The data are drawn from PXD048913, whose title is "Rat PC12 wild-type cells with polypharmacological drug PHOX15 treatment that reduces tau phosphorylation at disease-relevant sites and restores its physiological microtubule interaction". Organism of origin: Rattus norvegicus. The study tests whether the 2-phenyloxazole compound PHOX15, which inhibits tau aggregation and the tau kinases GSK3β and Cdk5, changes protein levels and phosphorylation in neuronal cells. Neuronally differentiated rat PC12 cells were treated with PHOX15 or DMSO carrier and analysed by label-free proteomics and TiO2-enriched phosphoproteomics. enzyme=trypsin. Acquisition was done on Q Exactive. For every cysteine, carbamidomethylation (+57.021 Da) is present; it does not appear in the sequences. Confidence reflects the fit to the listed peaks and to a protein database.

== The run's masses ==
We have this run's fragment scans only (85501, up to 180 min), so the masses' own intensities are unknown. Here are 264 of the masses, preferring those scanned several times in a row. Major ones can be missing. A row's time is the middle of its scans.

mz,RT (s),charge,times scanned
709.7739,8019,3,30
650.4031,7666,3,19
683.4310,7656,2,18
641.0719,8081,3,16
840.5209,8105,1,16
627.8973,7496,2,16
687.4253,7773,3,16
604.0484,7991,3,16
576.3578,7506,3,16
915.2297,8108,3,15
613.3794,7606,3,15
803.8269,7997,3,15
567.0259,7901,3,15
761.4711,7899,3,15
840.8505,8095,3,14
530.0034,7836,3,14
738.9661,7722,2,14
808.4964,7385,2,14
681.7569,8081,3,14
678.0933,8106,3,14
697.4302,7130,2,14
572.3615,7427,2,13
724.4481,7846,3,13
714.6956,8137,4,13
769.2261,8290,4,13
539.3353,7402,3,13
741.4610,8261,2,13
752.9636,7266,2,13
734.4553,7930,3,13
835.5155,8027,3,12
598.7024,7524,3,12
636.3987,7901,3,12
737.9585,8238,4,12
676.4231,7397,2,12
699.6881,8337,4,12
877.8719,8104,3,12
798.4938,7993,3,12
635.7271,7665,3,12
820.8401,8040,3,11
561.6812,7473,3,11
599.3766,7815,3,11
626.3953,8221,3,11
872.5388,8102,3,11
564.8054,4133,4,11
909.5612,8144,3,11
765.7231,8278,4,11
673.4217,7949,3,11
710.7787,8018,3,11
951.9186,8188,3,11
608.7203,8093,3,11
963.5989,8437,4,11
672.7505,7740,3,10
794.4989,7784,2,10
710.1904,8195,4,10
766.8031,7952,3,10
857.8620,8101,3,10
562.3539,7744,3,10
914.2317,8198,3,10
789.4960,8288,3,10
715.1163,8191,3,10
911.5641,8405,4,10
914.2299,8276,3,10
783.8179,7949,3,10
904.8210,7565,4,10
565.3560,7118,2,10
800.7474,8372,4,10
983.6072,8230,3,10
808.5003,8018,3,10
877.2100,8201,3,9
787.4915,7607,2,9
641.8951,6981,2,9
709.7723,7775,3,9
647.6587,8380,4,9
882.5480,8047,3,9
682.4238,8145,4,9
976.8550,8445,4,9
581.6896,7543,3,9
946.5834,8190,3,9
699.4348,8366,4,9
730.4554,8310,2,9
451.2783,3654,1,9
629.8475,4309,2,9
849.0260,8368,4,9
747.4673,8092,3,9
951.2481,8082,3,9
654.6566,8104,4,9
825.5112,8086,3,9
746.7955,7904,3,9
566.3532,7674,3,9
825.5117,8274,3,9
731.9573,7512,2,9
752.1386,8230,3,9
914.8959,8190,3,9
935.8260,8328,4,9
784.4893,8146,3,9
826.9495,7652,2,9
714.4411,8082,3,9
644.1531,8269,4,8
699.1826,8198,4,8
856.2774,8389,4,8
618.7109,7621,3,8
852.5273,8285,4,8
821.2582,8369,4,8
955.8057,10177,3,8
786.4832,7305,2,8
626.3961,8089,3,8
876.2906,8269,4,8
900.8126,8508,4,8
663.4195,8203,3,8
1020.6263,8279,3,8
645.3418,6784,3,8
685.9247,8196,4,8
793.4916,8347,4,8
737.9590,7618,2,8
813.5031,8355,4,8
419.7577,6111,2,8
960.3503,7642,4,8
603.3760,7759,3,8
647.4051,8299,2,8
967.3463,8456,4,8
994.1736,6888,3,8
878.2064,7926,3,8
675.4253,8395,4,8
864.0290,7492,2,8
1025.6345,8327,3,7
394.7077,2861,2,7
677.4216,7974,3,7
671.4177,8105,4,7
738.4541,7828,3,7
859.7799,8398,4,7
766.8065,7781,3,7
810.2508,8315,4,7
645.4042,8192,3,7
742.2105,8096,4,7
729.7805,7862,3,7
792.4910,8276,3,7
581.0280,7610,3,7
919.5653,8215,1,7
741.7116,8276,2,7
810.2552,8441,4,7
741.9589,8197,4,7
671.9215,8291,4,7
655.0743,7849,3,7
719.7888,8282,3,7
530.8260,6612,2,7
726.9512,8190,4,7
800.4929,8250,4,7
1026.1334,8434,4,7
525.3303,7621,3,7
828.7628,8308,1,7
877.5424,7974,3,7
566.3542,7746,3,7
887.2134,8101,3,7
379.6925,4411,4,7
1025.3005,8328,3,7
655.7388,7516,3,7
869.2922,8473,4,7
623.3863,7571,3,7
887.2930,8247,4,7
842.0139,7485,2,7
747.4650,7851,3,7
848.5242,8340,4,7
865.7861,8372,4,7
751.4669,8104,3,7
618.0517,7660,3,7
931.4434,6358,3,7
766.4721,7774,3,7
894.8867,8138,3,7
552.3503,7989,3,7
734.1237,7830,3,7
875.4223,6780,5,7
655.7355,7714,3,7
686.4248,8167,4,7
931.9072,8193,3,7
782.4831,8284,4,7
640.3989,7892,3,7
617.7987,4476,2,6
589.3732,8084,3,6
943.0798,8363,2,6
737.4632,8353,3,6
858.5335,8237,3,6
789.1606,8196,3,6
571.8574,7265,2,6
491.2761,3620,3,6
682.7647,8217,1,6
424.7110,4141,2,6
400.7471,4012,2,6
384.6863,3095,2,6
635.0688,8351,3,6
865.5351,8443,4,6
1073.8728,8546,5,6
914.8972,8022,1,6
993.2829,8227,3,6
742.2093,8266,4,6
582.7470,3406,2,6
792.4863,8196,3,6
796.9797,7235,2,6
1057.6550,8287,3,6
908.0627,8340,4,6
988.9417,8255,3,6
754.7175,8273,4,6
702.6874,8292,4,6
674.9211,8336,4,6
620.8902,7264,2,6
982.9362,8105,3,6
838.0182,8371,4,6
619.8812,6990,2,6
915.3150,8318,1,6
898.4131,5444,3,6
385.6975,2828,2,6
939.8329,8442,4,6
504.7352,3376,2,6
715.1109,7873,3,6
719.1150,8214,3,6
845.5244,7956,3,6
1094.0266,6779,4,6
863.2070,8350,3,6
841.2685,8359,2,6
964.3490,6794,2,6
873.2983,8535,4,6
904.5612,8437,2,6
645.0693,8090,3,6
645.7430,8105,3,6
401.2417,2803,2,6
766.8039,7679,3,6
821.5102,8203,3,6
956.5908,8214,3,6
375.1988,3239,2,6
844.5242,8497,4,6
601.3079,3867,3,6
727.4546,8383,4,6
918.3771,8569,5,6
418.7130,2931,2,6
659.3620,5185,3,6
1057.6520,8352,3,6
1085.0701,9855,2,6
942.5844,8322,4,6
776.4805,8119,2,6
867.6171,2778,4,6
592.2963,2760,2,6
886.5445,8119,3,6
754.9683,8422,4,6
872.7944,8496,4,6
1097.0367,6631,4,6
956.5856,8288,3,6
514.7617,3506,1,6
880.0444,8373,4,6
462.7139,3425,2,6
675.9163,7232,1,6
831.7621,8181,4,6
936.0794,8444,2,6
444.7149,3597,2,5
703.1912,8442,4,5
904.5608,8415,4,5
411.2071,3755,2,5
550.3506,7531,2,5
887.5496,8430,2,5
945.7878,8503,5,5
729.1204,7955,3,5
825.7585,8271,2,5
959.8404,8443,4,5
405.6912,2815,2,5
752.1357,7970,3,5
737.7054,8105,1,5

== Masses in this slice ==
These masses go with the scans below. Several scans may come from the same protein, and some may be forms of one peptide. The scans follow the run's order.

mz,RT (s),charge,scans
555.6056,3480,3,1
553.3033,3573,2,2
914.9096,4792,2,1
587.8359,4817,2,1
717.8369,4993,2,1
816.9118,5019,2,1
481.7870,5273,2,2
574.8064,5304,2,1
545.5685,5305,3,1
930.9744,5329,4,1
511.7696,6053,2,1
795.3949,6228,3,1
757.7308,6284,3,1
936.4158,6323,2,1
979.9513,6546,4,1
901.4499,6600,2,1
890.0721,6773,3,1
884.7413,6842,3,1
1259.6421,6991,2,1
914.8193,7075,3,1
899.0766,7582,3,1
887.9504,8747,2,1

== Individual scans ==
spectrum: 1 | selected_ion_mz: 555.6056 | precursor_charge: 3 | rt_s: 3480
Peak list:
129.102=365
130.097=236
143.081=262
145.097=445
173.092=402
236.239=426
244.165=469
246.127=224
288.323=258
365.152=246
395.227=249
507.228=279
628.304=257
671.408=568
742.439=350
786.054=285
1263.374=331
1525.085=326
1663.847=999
Best match: KKEHETLNDYMEK - 0.50
Assigned peaks: 129.102 is b2^2, 507.228 is y8^2

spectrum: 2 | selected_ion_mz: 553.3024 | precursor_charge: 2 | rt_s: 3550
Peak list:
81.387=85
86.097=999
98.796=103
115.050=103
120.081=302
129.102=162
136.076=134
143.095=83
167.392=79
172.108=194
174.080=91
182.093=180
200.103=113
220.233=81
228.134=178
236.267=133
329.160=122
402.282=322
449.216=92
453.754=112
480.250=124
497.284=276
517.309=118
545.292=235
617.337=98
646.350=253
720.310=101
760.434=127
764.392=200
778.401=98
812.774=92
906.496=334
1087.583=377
Best match: QAFLEDVRK - 0.99
Assigned peaks: 86.097 is L/I immonium, 120.081 is F immonium, 129.102 is y1-H2O, 172.108 is a2, 182.093 is b2-H2O, 200.103 is b2, 329.160 is b3-H2O, 402.282 is y3, 453.754 is y7^2, 480.250 is b8^2, 517.309 is y4, 646.350 is y5, 906.496 is y7

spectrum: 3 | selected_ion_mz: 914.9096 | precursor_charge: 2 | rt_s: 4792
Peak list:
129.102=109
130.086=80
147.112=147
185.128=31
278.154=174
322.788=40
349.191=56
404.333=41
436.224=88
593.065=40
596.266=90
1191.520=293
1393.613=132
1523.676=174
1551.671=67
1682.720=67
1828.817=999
Best match: LAEQAERYDDMASAMK - 0.90
Assigned peaks: 129.102 is y1-H2O, 130.086 is y1-NH3, 147.112 is y1, 185.128 is b2, 278.154 is y2, 349.191 is y3, 436.224 is y4, 596.266 is b10^2, 1191.520 is b10, 1393.613 is b12, 1523.676 is a14, 1551.671 is b14, 1682.720 is b15, 1828.817 is prec

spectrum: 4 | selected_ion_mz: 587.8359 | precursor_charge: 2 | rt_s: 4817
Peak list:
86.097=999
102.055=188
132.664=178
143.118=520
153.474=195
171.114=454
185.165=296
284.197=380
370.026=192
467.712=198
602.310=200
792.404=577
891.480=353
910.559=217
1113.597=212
Best match: GILVTSEGGITK - 0.80
Assigned peaks: 86.097 is L/I immonium, 102.055 is E immonium, 143.118 is a2, 171.114 is b2, 284.197 is b3, 792.404 is y8, 891.480 is y9

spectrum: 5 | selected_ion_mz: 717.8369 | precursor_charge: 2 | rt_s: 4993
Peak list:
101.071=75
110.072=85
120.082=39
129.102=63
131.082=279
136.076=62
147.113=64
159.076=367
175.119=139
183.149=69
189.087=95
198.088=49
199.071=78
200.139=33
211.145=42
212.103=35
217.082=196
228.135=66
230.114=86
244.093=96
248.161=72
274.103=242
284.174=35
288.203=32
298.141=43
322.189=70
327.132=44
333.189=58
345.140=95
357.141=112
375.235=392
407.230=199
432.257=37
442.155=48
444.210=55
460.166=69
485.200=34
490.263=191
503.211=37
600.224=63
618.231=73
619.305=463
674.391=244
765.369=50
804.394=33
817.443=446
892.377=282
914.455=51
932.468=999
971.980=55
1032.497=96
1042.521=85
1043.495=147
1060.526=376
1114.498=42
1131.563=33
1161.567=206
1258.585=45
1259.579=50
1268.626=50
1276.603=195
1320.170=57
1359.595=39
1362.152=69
Best match: SADTQDVVEDSLR - 0.99
Assigned peaks: 101.071 is Q immonium, 131.082 is a2, 159.076 is b2, 175.119 is y1, 189.087 is int(DT-CO), 199.071 is int(DT-H2O), 212.103 is int(TQ-H2O), 217.082 is int(DT), 230.114 is int(TQ), 244.093 is int(QD), 274.103 is b3, 288.203 is y2, 327.132 is int(DTQ-H2O), 345.140 is int(DTQ), 357.141 is b4-H2O, 375.235 is y3, 444.210 is int(TQDV), 460.166 is int(DTQD), 485.200 is b5-H2O, 490.263 is y4, 503.211 is b5, 600.224 is b6-H2O, 618.231 is b6, 619.305 is y5, 817.443 is y7, 914.455 is y8-H2O, 932.468 is y8, 1042.521 is y9-H2O, 1043.495 is y9-NH3, 1060.526 is y9, 1161.567 is y10, 1258.585 is y11-H2O, 1259.579 is y11-NH3, 1276.603 is y11

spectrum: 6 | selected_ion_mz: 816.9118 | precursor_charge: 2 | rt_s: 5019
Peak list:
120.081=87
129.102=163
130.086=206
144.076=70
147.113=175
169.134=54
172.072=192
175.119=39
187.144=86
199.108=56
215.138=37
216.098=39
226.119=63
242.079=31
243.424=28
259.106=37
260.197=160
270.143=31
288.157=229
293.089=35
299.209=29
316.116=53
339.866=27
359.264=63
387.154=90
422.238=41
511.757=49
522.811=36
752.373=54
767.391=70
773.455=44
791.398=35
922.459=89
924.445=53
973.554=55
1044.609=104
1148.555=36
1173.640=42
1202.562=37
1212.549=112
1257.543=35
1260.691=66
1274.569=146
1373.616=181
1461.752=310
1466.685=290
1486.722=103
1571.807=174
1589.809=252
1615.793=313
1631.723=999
Best match: [+43.0058]-QSNSEASLREEVLK - 0.85
Assigned peaks: 129.102 is y1-H2O, 130.086 is y1-NH3, 144.076 is a1, 147.113 is y1, 172.072 is b1, 242.079 is b2-NH3, 259.106 is b2, 260.197 is y2, 359.264 is y3, 522.811 is y9^2, 773.455 is y6, 973.554 is y8, 1044.609 is y9, 1173.640 is y10, 1257.543 is b11-NH3, 1260.691 is y11, 1274.569 is b11, 1373.616 is b12, 1461.752 is y13, 1486.722 is b13

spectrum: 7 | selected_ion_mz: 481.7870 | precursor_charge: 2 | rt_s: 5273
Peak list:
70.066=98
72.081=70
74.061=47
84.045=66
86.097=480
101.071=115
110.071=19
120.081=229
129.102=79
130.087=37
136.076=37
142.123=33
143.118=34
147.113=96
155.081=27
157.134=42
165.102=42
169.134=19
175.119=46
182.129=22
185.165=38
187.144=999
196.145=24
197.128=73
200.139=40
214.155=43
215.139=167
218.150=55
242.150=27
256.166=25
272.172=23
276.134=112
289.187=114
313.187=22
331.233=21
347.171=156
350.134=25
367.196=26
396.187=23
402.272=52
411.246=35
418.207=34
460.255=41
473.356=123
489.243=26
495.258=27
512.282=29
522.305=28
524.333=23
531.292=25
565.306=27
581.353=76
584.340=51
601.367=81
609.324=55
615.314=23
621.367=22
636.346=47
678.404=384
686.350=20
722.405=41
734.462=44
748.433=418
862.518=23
Best match: TIFQAIAAK - 0.99
Assigned peaks: 74.061 is a1, 84.045 is Q-NH3 immonium, 86.097 is L/I immonium, 101.071 is Q immonium, 120.081 is F immonium, 129.102 is y1-H2O, 130.087 is y1-NH3, 147.113 is y1, 187.144 is a2, 197.128 is b2-H2O, 200.139 is y2-H2O, 215.139 is b2, 218.150 is y2, 256.166 is int(AIA), 276.134 is int(FQ), 289.187 is y3, 313.187 is int(QAI), 347.171 is int(FQA), 402.272 is y4, 460.255 is int(IFQA), 584.340 is y6-NH3, 601.367 is y6, 748.433 is y7

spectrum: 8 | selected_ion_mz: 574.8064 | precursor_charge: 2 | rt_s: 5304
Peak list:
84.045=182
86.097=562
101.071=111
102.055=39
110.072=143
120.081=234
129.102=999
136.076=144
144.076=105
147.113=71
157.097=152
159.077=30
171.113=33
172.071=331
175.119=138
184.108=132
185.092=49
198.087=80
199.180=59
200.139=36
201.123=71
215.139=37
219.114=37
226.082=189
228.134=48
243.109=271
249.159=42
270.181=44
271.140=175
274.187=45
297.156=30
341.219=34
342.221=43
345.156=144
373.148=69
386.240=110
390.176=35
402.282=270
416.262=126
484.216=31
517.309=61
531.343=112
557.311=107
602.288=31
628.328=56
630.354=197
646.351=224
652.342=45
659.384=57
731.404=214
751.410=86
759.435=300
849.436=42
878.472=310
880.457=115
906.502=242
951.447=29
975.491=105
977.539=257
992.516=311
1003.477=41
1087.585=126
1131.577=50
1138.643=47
Relative to scan 2, this peptide measures about 43.01 Da heavier. Recurring here: scan 2's y3, y4, y5 and y7. Moved by the same mass: scan 2's b2 to 243.109.
Best match: [+43.0058]-QAFLEDVRK - 0.85
Assigned peaks: 84.045 is E-H2O immonium, 86.097 is L/I immonium, 101.071 is Q immonium, 102.055 is E immonium, 120.081 is F immonium, 129.102 is y1-H2O, 144.076 is a1, 147.113 is y1, 172.071 is b1, 226.082 is b2-NH3, 243.109 is b2, 373.148 is b3-NH3, 390.176 is b3, 402.282 is y3, 517.309 is y4, 646.351 is y5, 759.435 is y6, 906.502 is y7, 977.539 is y8

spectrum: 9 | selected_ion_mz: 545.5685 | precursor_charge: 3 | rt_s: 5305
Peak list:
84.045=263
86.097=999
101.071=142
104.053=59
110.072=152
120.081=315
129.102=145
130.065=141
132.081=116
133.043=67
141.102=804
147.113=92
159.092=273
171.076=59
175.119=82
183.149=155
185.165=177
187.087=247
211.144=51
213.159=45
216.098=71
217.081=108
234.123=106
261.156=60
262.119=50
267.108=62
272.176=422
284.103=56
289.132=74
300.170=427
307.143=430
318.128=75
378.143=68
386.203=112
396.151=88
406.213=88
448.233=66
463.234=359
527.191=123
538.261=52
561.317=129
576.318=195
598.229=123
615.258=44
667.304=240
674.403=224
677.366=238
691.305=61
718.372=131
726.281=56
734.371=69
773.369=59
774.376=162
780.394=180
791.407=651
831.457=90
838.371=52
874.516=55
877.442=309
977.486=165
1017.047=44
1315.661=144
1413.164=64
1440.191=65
Best match: HEEMAQAFEDWNK - 0.90
Assigned peaks: 84.045 is E-H2O immonium, 101.071 is Q immonium, 104.053 is M immonium, 110.072 is H immonium, 120.081 is F immonium, 129.102 is y1-H2O, 147.113 is y1, 159.092 is W immonium, 261.156 is y2, 267.108 is b2, 378.143 is b3-H2O, 396.151 is b3, 527.191 is b4, 598.229 is b5, 691.305 is y5, 726.281 is b6, 838.371 is y6
Probable co-eluting peptide: LWNTLGVCK [z=2] - 300.170 is b2, 307.143 is y2, 406.213 is y3, 463.234 is y4, 576.318 is y5, 677.366 is y6, 791.407 is y7, 977.486 is y8

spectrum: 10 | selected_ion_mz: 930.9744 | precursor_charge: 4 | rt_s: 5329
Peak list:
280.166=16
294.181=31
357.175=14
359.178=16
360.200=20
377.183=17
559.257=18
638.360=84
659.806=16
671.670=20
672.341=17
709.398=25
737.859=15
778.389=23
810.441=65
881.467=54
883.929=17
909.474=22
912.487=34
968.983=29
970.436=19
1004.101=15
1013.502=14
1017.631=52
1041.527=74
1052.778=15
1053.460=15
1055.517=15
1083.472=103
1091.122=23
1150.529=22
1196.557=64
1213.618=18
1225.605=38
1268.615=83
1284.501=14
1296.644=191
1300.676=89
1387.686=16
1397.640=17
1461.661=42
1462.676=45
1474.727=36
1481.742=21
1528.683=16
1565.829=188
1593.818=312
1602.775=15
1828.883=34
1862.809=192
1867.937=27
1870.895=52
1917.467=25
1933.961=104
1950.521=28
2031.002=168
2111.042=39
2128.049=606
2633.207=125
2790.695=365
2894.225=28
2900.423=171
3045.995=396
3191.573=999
Best match: DLQQSIAREPSAPSIPPPAYQSSPAGGHATAPTPAPR - 0.90
Assigned peaks: 357.175 is b3, 638.360 is y6, 709.398 is y7, 737.859 is y16^2, 810.441 is y8, 881.467 is y9, 912.487 is b8, 1041.527 is b9, 1055.517 is y22-H2O^2, 1225.605 is b11, 1296.644 is b12, 1300.676 is y14, 1387.686 is y15, 1474.727 is y16, 1565.829 is a15, 1593.818 is b15, 1602.775 is y17, 1867.937 is b18-NH3, 1933.961 is y20, 2031.002 is y21, 2111.042 is y22-NH3, 2128.049 is y22

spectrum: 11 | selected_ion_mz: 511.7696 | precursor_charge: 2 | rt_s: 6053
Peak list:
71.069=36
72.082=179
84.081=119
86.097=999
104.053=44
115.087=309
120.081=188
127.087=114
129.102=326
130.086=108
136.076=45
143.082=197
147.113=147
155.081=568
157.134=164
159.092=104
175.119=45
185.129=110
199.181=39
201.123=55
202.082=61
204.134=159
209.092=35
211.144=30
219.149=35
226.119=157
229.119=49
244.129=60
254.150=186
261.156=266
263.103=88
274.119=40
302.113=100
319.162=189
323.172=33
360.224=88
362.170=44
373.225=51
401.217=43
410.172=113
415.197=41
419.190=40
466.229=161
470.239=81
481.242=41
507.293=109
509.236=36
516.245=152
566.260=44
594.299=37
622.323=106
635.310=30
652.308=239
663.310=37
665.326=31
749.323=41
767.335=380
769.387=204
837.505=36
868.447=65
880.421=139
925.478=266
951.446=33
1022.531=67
Best match: PGVFDFVNK - 0.99
Assigned peaks: 72.082 is V immonium, 84.081 is K-NH3 immonium, 120.081 is F immonium, 127.087 is a2, 129.102 is y1-H2O, 130.086 is y1-NH3, 147.113 is y1, 155.081 is b2, 244.129 is y2-NH3, 254.150 is b3, 261.156 is y2, 360.224 is y3, 362.170 is int(VFD), 373.225 is a4, 401.217 is b4, 410.172 is int(FDF), 419.190 is int(GVFD), 507.293 is y4, 509.236 is int(VFDF), 516.245 is b5, 622.323 is y5, 663.310 is b6, 769.387 is y6, 868.447 is y7, 925.478 is y8, 1022.531 is prec

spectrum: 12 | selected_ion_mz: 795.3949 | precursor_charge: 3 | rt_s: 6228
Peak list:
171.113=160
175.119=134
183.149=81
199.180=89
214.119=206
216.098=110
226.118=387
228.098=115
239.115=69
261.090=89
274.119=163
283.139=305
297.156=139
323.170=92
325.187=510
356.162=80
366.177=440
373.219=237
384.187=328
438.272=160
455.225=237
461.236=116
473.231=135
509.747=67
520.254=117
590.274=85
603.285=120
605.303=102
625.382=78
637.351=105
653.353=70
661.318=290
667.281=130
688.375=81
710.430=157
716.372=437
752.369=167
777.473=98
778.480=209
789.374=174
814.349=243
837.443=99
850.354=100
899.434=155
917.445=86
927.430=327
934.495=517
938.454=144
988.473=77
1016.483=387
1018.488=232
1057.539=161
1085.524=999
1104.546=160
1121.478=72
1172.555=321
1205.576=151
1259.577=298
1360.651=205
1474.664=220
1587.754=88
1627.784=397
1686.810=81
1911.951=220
Best match: [+43.0058]-LGSTAPQVLNTSSPAQQAENEAK - 0.80
Assigned peaks: 214.119 is b2, 283.139 is b3-H2O, 297.156 is int(APQ), 325.187 is int(PQV), 384.187 is b4-H2O, 438.272 is int(PQVL), 455.225 is b5-H2O, 461.236 is y4, 473.231 is b5, 590.274 is y5, 661.318 is y6, 789.374 is y7, 899.434 is y8-H2O, 917.445 is y8, 988.473 is y9, 1085.524 is y10, 1172.555 is y11, 1259.577 is y12, 1360.651 is y13, 1474.664 is y14, 1587.754 is y15, 1686.810 is y16, 1911.951 is y18

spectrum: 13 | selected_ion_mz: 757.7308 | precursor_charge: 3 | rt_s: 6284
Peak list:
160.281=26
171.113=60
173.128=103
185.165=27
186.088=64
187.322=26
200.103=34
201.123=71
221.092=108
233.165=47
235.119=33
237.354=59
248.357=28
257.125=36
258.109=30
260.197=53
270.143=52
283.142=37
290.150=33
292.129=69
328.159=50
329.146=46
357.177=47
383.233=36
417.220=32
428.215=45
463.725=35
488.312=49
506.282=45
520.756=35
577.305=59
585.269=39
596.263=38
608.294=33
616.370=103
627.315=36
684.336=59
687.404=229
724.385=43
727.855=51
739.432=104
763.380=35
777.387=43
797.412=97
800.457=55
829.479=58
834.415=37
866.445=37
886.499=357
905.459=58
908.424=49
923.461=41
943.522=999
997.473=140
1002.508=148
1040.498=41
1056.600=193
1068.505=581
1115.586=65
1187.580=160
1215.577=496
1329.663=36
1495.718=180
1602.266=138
Best match: YGAAEPHTVAAFLGGAAAQEVIK - 0.99
Assigned peaks: 171.113 is int(VA), 173.128 is int(TV-CO), 186.088 is int(GGA), 200.103 is int(AQ), 201.123 is int(TV), 221.092 is b2, 235.119 is int(PH), 257.125 is int(GGAA), 258.109 is int(QE), 260.197 is y2, 290.150 is int(AAF), 292.129 is b3, 329.146 is int(AQE), 357.177 is int(QEV), 428.215 is int(AQEV), 463.725 is b9^2, 488.312 is y4, 608.294 is b12^2, 616.370 is y5, 684.336 is b14-H2O^2, 687.404 is y6, 829.479 is y8, 886.499 is y9, 908.424 is b9-H2O, 943.522 is y10, 997.473 is b10, 1056.600 is y11, 1068.505 is b11, 1187.580 is a12, 1215.577 is b12

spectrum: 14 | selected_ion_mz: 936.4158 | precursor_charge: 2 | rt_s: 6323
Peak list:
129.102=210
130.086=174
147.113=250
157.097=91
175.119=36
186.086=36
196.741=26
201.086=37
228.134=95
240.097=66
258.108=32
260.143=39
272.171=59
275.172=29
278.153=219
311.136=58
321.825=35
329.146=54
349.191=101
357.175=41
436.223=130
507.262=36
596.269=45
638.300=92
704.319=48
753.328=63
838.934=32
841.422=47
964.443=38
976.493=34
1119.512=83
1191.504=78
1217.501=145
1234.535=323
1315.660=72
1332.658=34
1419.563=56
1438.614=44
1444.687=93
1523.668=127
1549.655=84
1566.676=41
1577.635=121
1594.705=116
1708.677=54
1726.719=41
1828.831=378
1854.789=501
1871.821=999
Relative to scan 3, the neutral mass is about 43.01 Da heavier. The peaks in common include scan 3's y1, y2, y3 and y4. Shifted by that mass: scan 3's b2 to 228.134, b10 to 1234.535, b14 to 1594.705.
Best match: [+43.0058]-LAEQAERYDDMASAMK - 0.90
Assigned peaks: 129.102 is a1, 130.086 is y1-NH3, 147.113 is y1, 157.097 is b1, 201.086 is int(AE), 228.134 is b2, 240.097 is int(EQ-H2O), 258.108 is int(EQ), 260.143 is y2-H2O, 278.153 is y2, 311.136 is int(AEQ-H2O), 329.146 is int(AEQ), 349.191 is y3, 357.175 is b3, 436.223 is y4, 507.262 is y5, 638.300 is y6, 753.328 is y7, 841.422 is b7, 1119.512 is b9, 1217.501 is b10-NH3, 1234.535 is b10, 1523.668 is b13, 1577.635 is b14-NH3, 1594.705 is b14, 1708.677 is b15-NH3, 1871.821 is prec

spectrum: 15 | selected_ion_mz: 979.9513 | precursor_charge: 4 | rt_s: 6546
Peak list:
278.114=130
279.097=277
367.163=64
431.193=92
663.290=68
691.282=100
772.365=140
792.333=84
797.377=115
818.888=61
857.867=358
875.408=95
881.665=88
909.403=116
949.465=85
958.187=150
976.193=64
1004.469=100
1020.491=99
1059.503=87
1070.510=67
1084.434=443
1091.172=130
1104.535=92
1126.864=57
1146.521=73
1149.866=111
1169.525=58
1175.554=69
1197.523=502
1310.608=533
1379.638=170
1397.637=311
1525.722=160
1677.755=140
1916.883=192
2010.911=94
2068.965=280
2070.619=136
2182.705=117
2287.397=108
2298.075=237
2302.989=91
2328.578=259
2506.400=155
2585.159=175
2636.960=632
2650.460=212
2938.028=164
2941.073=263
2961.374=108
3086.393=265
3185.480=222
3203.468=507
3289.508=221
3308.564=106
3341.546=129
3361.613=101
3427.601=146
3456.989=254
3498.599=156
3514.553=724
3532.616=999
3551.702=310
Best match: DYFGAHTYELLSKPGEFIHTNWTGHGGSVSSSSYNA - 0.90
Assigned peaks: 279.097 is b2, 367.163 is y3, 431.193 is int(PGEF), 663.290 is a6, 691.282 is b6, 792.333 is b7, 1084.434 is b9, 1169.525 is a10, 1197.523 is b10, 1310.608 is b11, 1379.638 is b12-H2O, 1397.637 is b12, 1525.722 is b13, 2068.965 is b18, 3086.393 is b28-NH3, 3185.480 is b29-NH3, 3289.508 is b30, 3532.616 is b33-H2O

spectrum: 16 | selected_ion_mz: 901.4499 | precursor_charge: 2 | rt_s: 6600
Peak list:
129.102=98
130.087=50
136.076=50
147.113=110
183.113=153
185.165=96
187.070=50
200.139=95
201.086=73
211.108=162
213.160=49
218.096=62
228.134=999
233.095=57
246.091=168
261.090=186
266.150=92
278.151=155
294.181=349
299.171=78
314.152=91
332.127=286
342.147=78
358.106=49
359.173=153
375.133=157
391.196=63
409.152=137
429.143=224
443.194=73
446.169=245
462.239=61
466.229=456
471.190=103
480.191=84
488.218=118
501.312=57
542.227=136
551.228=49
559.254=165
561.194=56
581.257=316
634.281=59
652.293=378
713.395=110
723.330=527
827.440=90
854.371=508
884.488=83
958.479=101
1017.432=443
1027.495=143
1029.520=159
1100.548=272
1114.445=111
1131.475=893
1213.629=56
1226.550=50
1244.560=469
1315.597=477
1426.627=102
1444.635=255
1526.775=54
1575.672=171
Best match: LVTDCIAAMNPDNVLR - 0.90
Assigned peaks: 185.165 is a2, 213.160 is b2, 501.312 is y4, 713.395 is y6, 827.440 is y7, 958.479 is y8, 1029.520 is y9, 1100.548 is y10, 1213.629 is y11
Probable co-eluting peptide: LNMEAINYMAADGDFK [z=2] - 147.113 is y1, 228.134 is b2, 294.181 is y2, 359.173 is b3, 466.229 is y4, 488.218 is b4, 559.254 is b5, 581.257 is y5, 652.293 is y6, 723.330 is y7, 854.371 is y8, 1017.432 is y9, 1131.475 is y10, 1244.560 is y11, 1315.597 is y12, 1444.635 is y13

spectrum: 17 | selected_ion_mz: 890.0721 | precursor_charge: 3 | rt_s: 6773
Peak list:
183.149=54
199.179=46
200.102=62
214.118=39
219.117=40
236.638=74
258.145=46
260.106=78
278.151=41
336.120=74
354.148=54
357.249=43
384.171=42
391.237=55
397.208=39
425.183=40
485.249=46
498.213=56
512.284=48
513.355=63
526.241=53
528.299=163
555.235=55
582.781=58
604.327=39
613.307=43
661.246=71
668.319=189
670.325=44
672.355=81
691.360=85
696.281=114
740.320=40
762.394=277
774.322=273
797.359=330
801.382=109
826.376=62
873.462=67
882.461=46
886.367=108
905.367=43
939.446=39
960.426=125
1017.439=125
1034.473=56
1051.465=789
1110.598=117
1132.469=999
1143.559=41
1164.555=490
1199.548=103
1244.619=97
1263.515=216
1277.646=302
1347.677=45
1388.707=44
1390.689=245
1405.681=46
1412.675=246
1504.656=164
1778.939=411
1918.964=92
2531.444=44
Best match: M[+15.9949]VHNGIEYGDMQLICEAYHLMK - 0.98
Assigned peaks: 219.117 is a2, 260.106 is int(MQ), 278.151 is y2, 336.120 is int(YGD), 384.171 is b3, 391.237 is y3, 485.249 is int(AYHL), 498.213 is b4, 526.241 is y8^2, 528.299 is y4, 555.235 is b5, 582.781 is y9^2, 668.319 is b6, 691.360 is y5, 696.281 is b12^2, 762.394 is y6, 797.359 is b7, 826.376 is y13^2, 960.426 is b8, 1017.439 is b9, 1051.465 is y8, 1132.469 is b10, 1164.555 is y9, 1263.515 is b11, 1277.646 is y10, 1405.681 is y11, 1504.656 is b13

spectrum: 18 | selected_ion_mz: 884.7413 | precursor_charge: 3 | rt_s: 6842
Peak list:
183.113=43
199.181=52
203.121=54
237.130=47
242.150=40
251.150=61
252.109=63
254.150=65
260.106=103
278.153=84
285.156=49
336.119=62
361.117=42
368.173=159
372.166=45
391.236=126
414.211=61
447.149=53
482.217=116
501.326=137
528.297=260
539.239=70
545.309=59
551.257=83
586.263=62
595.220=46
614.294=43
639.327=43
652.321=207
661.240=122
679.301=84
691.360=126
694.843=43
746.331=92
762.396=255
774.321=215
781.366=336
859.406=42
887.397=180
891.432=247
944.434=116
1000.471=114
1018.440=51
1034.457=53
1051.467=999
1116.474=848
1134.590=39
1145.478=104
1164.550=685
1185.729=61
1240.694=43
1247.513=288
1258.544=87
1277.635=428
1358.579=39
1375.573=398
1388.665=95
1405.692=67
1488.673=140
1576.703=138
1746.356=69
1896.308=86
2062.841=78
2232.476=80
Compared with scan 17, the neutral mass is about 15.99 Da lighter. The peaks in common include scan 17's y3, y4, y5, y6, y8, y9, y10 and y11. Moved by the same mass: scan 17's b3 to 368.173, b4 to 482.217, b5 to 539.239, b6 to 652.321, b7 to 781.366.
Best match: MVHNGIEYGDMQLICEAYHLMK - 0.99
Assigned peaks: 203.121 is a2, 242.150 is int(QL), 251.150 is int(HL), 252.109 is int(HN), 260.106 is int(MQ), 278.153 is y2, 285.156 is int(NGI), 336.119 is int(YGD), 361.117 is int(CEA), 368.173 is b3, 372.166 is int(AYH), 391.236 is y3, 414.211 is int(YHL), 482.217 is b4, 528.297 is y4, 539.239 is b5, 639.327 is y10^2, 652.321 is b6, 691.360 is y5, 694.843 is y11-NH3^2, 762.396 is y6, 781.366 is b7, 891.432 is y7, 944.434 is b8, 1051.467 is y8, 1116.474 is b10, 1164.550 is y9, 1247.513 is b11, 1277.635 is y10, 1375.573 is b12, 1388.665 is y11-NH3, 1405.692 is y11

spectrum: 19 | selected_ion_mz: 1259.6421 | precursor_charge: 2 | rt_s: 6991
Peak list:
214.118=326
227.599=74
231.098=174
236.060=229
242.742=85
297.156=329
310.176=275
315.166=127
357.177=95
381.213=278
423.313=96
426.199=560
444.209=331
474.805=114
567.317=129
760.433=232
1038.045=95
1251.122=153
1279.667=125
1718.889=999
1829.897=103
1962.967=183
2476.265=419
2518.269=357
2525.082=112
Best match: [+43.0058]-AVTELNEPLSNEDRNLLSVAYK - 0.40
Assigned peaks: 214.118 is b2, 231.098 is int(TE), 297.156 is b3-H2O, 310.176 is y2, 315.166 is b3, 357.177 is int(ELN), 381.213 is y3, 426.199 is b4-H2O, 444.209 is b4, 567.317 is y5, 1038.045 is y18^2, 1251.122 is prec-NH3^2, 1718.889 is y15, 2518.269 is prec

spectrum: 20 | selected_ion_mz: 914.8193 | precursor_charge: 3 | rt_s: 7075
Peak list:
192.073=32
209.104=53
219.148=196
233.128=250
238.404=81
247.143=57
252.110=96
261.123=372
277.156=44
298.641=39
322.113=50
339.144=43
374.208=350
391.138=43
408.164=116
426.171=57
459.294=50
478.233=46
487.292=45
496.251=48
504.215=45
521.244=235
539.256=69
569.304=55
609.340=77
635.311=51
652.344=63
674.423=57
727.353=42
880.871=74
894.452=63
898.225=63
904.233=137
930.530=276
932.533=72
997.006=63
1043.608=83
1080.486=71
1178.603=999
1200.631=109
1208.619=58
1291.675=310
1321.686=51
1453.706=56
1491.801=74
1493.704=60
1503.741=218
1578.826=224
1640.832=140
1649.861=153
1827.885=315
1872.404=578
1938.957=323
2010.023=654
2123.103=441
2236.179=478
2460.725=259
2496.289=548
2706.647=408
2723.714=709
Best match: FVPYLIAGIQHGCQDIGAQSLSVLR - 0.90
Assigned peaks: 219.148 is a2, 233.128 is int(PY-CO), 247.143 is b2, 261.123 is int(PY), 277.156 is int(YL), 374.208 is int(PYL), 487.292 is int(PYLI), 674.423 is y6, 930.530 is y9, 997.006 is y19-NH3^2, 1043.608 is y10, 1178.603 is b22^2, 1503.741 is y14, 1640.832 is y15, 1938.957 is y18, 2010.023 is y19, 2123.103 is y20, 2236.179 is y21, 2496.289 is y23

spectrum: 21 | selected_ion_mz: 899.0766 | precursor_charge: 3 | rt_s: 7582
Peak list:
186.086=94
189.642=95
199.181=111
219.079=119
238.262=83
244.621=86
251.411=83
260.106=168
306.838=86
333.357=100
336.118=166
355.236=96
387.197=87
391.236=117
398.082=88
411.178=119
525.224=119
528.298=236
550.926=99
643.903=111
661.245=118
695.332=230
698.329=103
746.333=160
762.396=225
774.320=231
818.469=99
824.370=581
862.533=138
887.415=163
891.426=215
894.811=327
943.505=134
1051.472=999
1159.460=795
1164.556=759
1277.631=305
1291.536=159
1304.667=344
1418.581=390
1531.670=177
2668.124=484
Relative to scan 18, the neutral mass is about 43.01 Da heavier. Recurring here: scan 18's y3, y4, y6, y7, y8, y9 and y10. Moved by the same mass: scan 18's b3 to 411.178, b4 to 525.224, b6 to 695.332, b7 to 824.370, b12 to 1418.581.
Best match: [+43.0058]-MVHNGIEYGDMQLICEAYHLMK - 0.85
Assigned peaks: 260.106 is int(MQ), 336.118 is int(YGD), 355.236 is int(QLI), 391.236 is y3, 411.178 is b3, 525.224 is b4, 528.298 is y4, 695.332 is b6, 762.396 is y6, 824.370 is b7, 891.426 is y7, 1051.472 is y8, 1164.556 is y9, 1277.631 is y10, 1418.581 is b12, 1531.670 is b13

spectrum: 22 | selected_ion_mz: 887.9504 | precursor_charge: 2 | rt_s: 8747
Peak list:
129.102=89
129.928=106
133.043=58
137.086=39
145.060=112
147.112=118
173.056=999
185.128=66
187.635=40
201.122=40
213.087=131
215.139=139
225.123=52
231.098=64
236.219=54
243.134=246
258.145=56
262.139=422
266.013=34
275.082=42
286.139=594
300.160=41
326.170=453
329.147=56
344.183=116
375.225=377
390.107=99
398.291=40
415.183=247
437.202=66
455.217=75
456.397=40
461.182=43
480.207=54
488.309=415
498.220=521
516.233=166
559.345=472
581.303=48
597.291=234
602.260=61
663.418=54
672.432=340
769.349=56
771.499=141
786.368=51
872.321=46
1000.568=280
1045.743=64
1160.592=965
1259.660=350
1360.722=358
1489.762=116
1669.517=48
Best match: [+43.0058]-ELETVCNDVLALLDK - 0.90
Assigned peaks: 129.102 is y1-H2O, 133.043 is C(cam) immonium, 145.060 is a1, 147.112 is y1, 173.056 is b1, 185.128 is int(LA), 201.122 is int(TV), 213.087 is int(ET-H2O), 215.139 is int(LE-CO), 225.123 is int(LE-H2O), 231.098 is int(ET), 243.134 is int(LE), 258.145 is a2, 262.139 is y2, 275.082 is int(CN), 286.139 is b2, 326.170 is int(LET-H2O), 329.147 is int(NDV), 344.183 is int(LET), 375.225 is y3, 390.107 is int(CND), 415.183 is b3, 488.309 is y4, 498.220 is b4-H2O, 516.233 is b4, 559.345 is y5, 597.291 is b5-H2O, 672.432 is y6, 771.499 is y7, 1000.568 is y9, 1160.592 is y10, 1259.660 is y11, 1360.722 is y12, 1489.762 is y13

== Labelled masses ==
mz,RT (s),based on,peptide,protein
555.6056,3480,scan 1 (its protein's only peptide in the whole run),KKEHETLNDYMEK (uncertain),"Cfap100, if the peptide is right (rests on one peptide)"
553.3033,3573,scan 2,QAFLEDVRK,Pgd
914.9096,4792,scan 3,LAEQAERYDDMASAMK,Ywhah
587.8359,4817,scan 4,GILVTSEGGITK (uncertain),"Eci2, if the peptide is right"
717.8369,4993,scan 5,SADTQDVVEDSLR,Tmx4
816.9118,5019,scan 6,[+43.0058]-QSNSEASLREEVLK,Pdcd6ip
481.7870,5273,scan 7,TIFQAIAAK,Pgd
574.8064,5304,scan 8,[+43.0058]-QAFLEDVRK,Pgd
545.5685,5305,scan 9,HEEMAQAFEDWNK,Pgd
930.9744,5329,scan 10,DLQQSIAREPSAPSIPPPAYQSSPAGGHATAPTPAPR,Pdcd6ip
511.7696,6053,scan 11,PGVFDFVNK,Eci2
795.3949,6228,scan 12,[+43.0058]-LGSTAPQVLNTSSPAQQAENEAK (uncertain),"Nsfl1c, if the peptide is right"
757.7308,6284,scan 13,YGAAEPHTVAAFLGGAAAQEVIK,Nae1
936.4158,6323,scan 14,[+43.0058]-LAEQAERYDDMASAMK,Ywhah
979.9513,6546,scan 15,DYFGAHTYELLSKPGEFIHTNWTGHGGSVSSSSYNA,Pgd
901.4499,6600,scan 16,LVTDCIAAMNPDNVLR,Bpnt1
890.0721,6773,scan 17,M[+15.9949]VHNGIEYGDMQLICEAYHLMK,Pgd
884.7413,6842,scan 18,MVHNGIEYGDMQLICEAYHLMK,Pgd
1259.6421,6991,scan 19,[+43.0058]-AVTELNEPLSNEDRNLLSVAYK (only a guess),"Ywhah, if the peptide is right"
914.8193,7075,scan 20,FVPYLIAGIQHGCQDIGAQSLSVLR,Impdh1
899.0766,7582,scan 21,[+43.0058]-MVHNGIEYGDMQLICEAYHLMK,Pgd
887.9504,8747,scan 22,[+43.0058]-ELETVCNDVLALLDK,Ywhah

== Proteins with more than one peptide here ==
- Scans 2, 7, 8, 9, 15, 17, 18 and 21: 5 peptides of 6-phosphogluconate dehydrogenase, decarboxylating (Pgd, P85968). These scans cover residues 155-163, 185-206, 213-225, 317-325 and 448-483 of its 483 residues.
- Scans 3, 14 and 22: 2 peptides of 14-3-3 protein eta (Ywhah, P68511). These scans cover residues 13-28 and 92-106 of its 246 residues. Scan 19 may belong here too.
- Scans 6 and 10: 2 peptides of Programmed cell death 6-interacting protein (Pdcd6ip, Q9QZA2). These scans cover residues 646-659 and 713-749 of its 873 residues.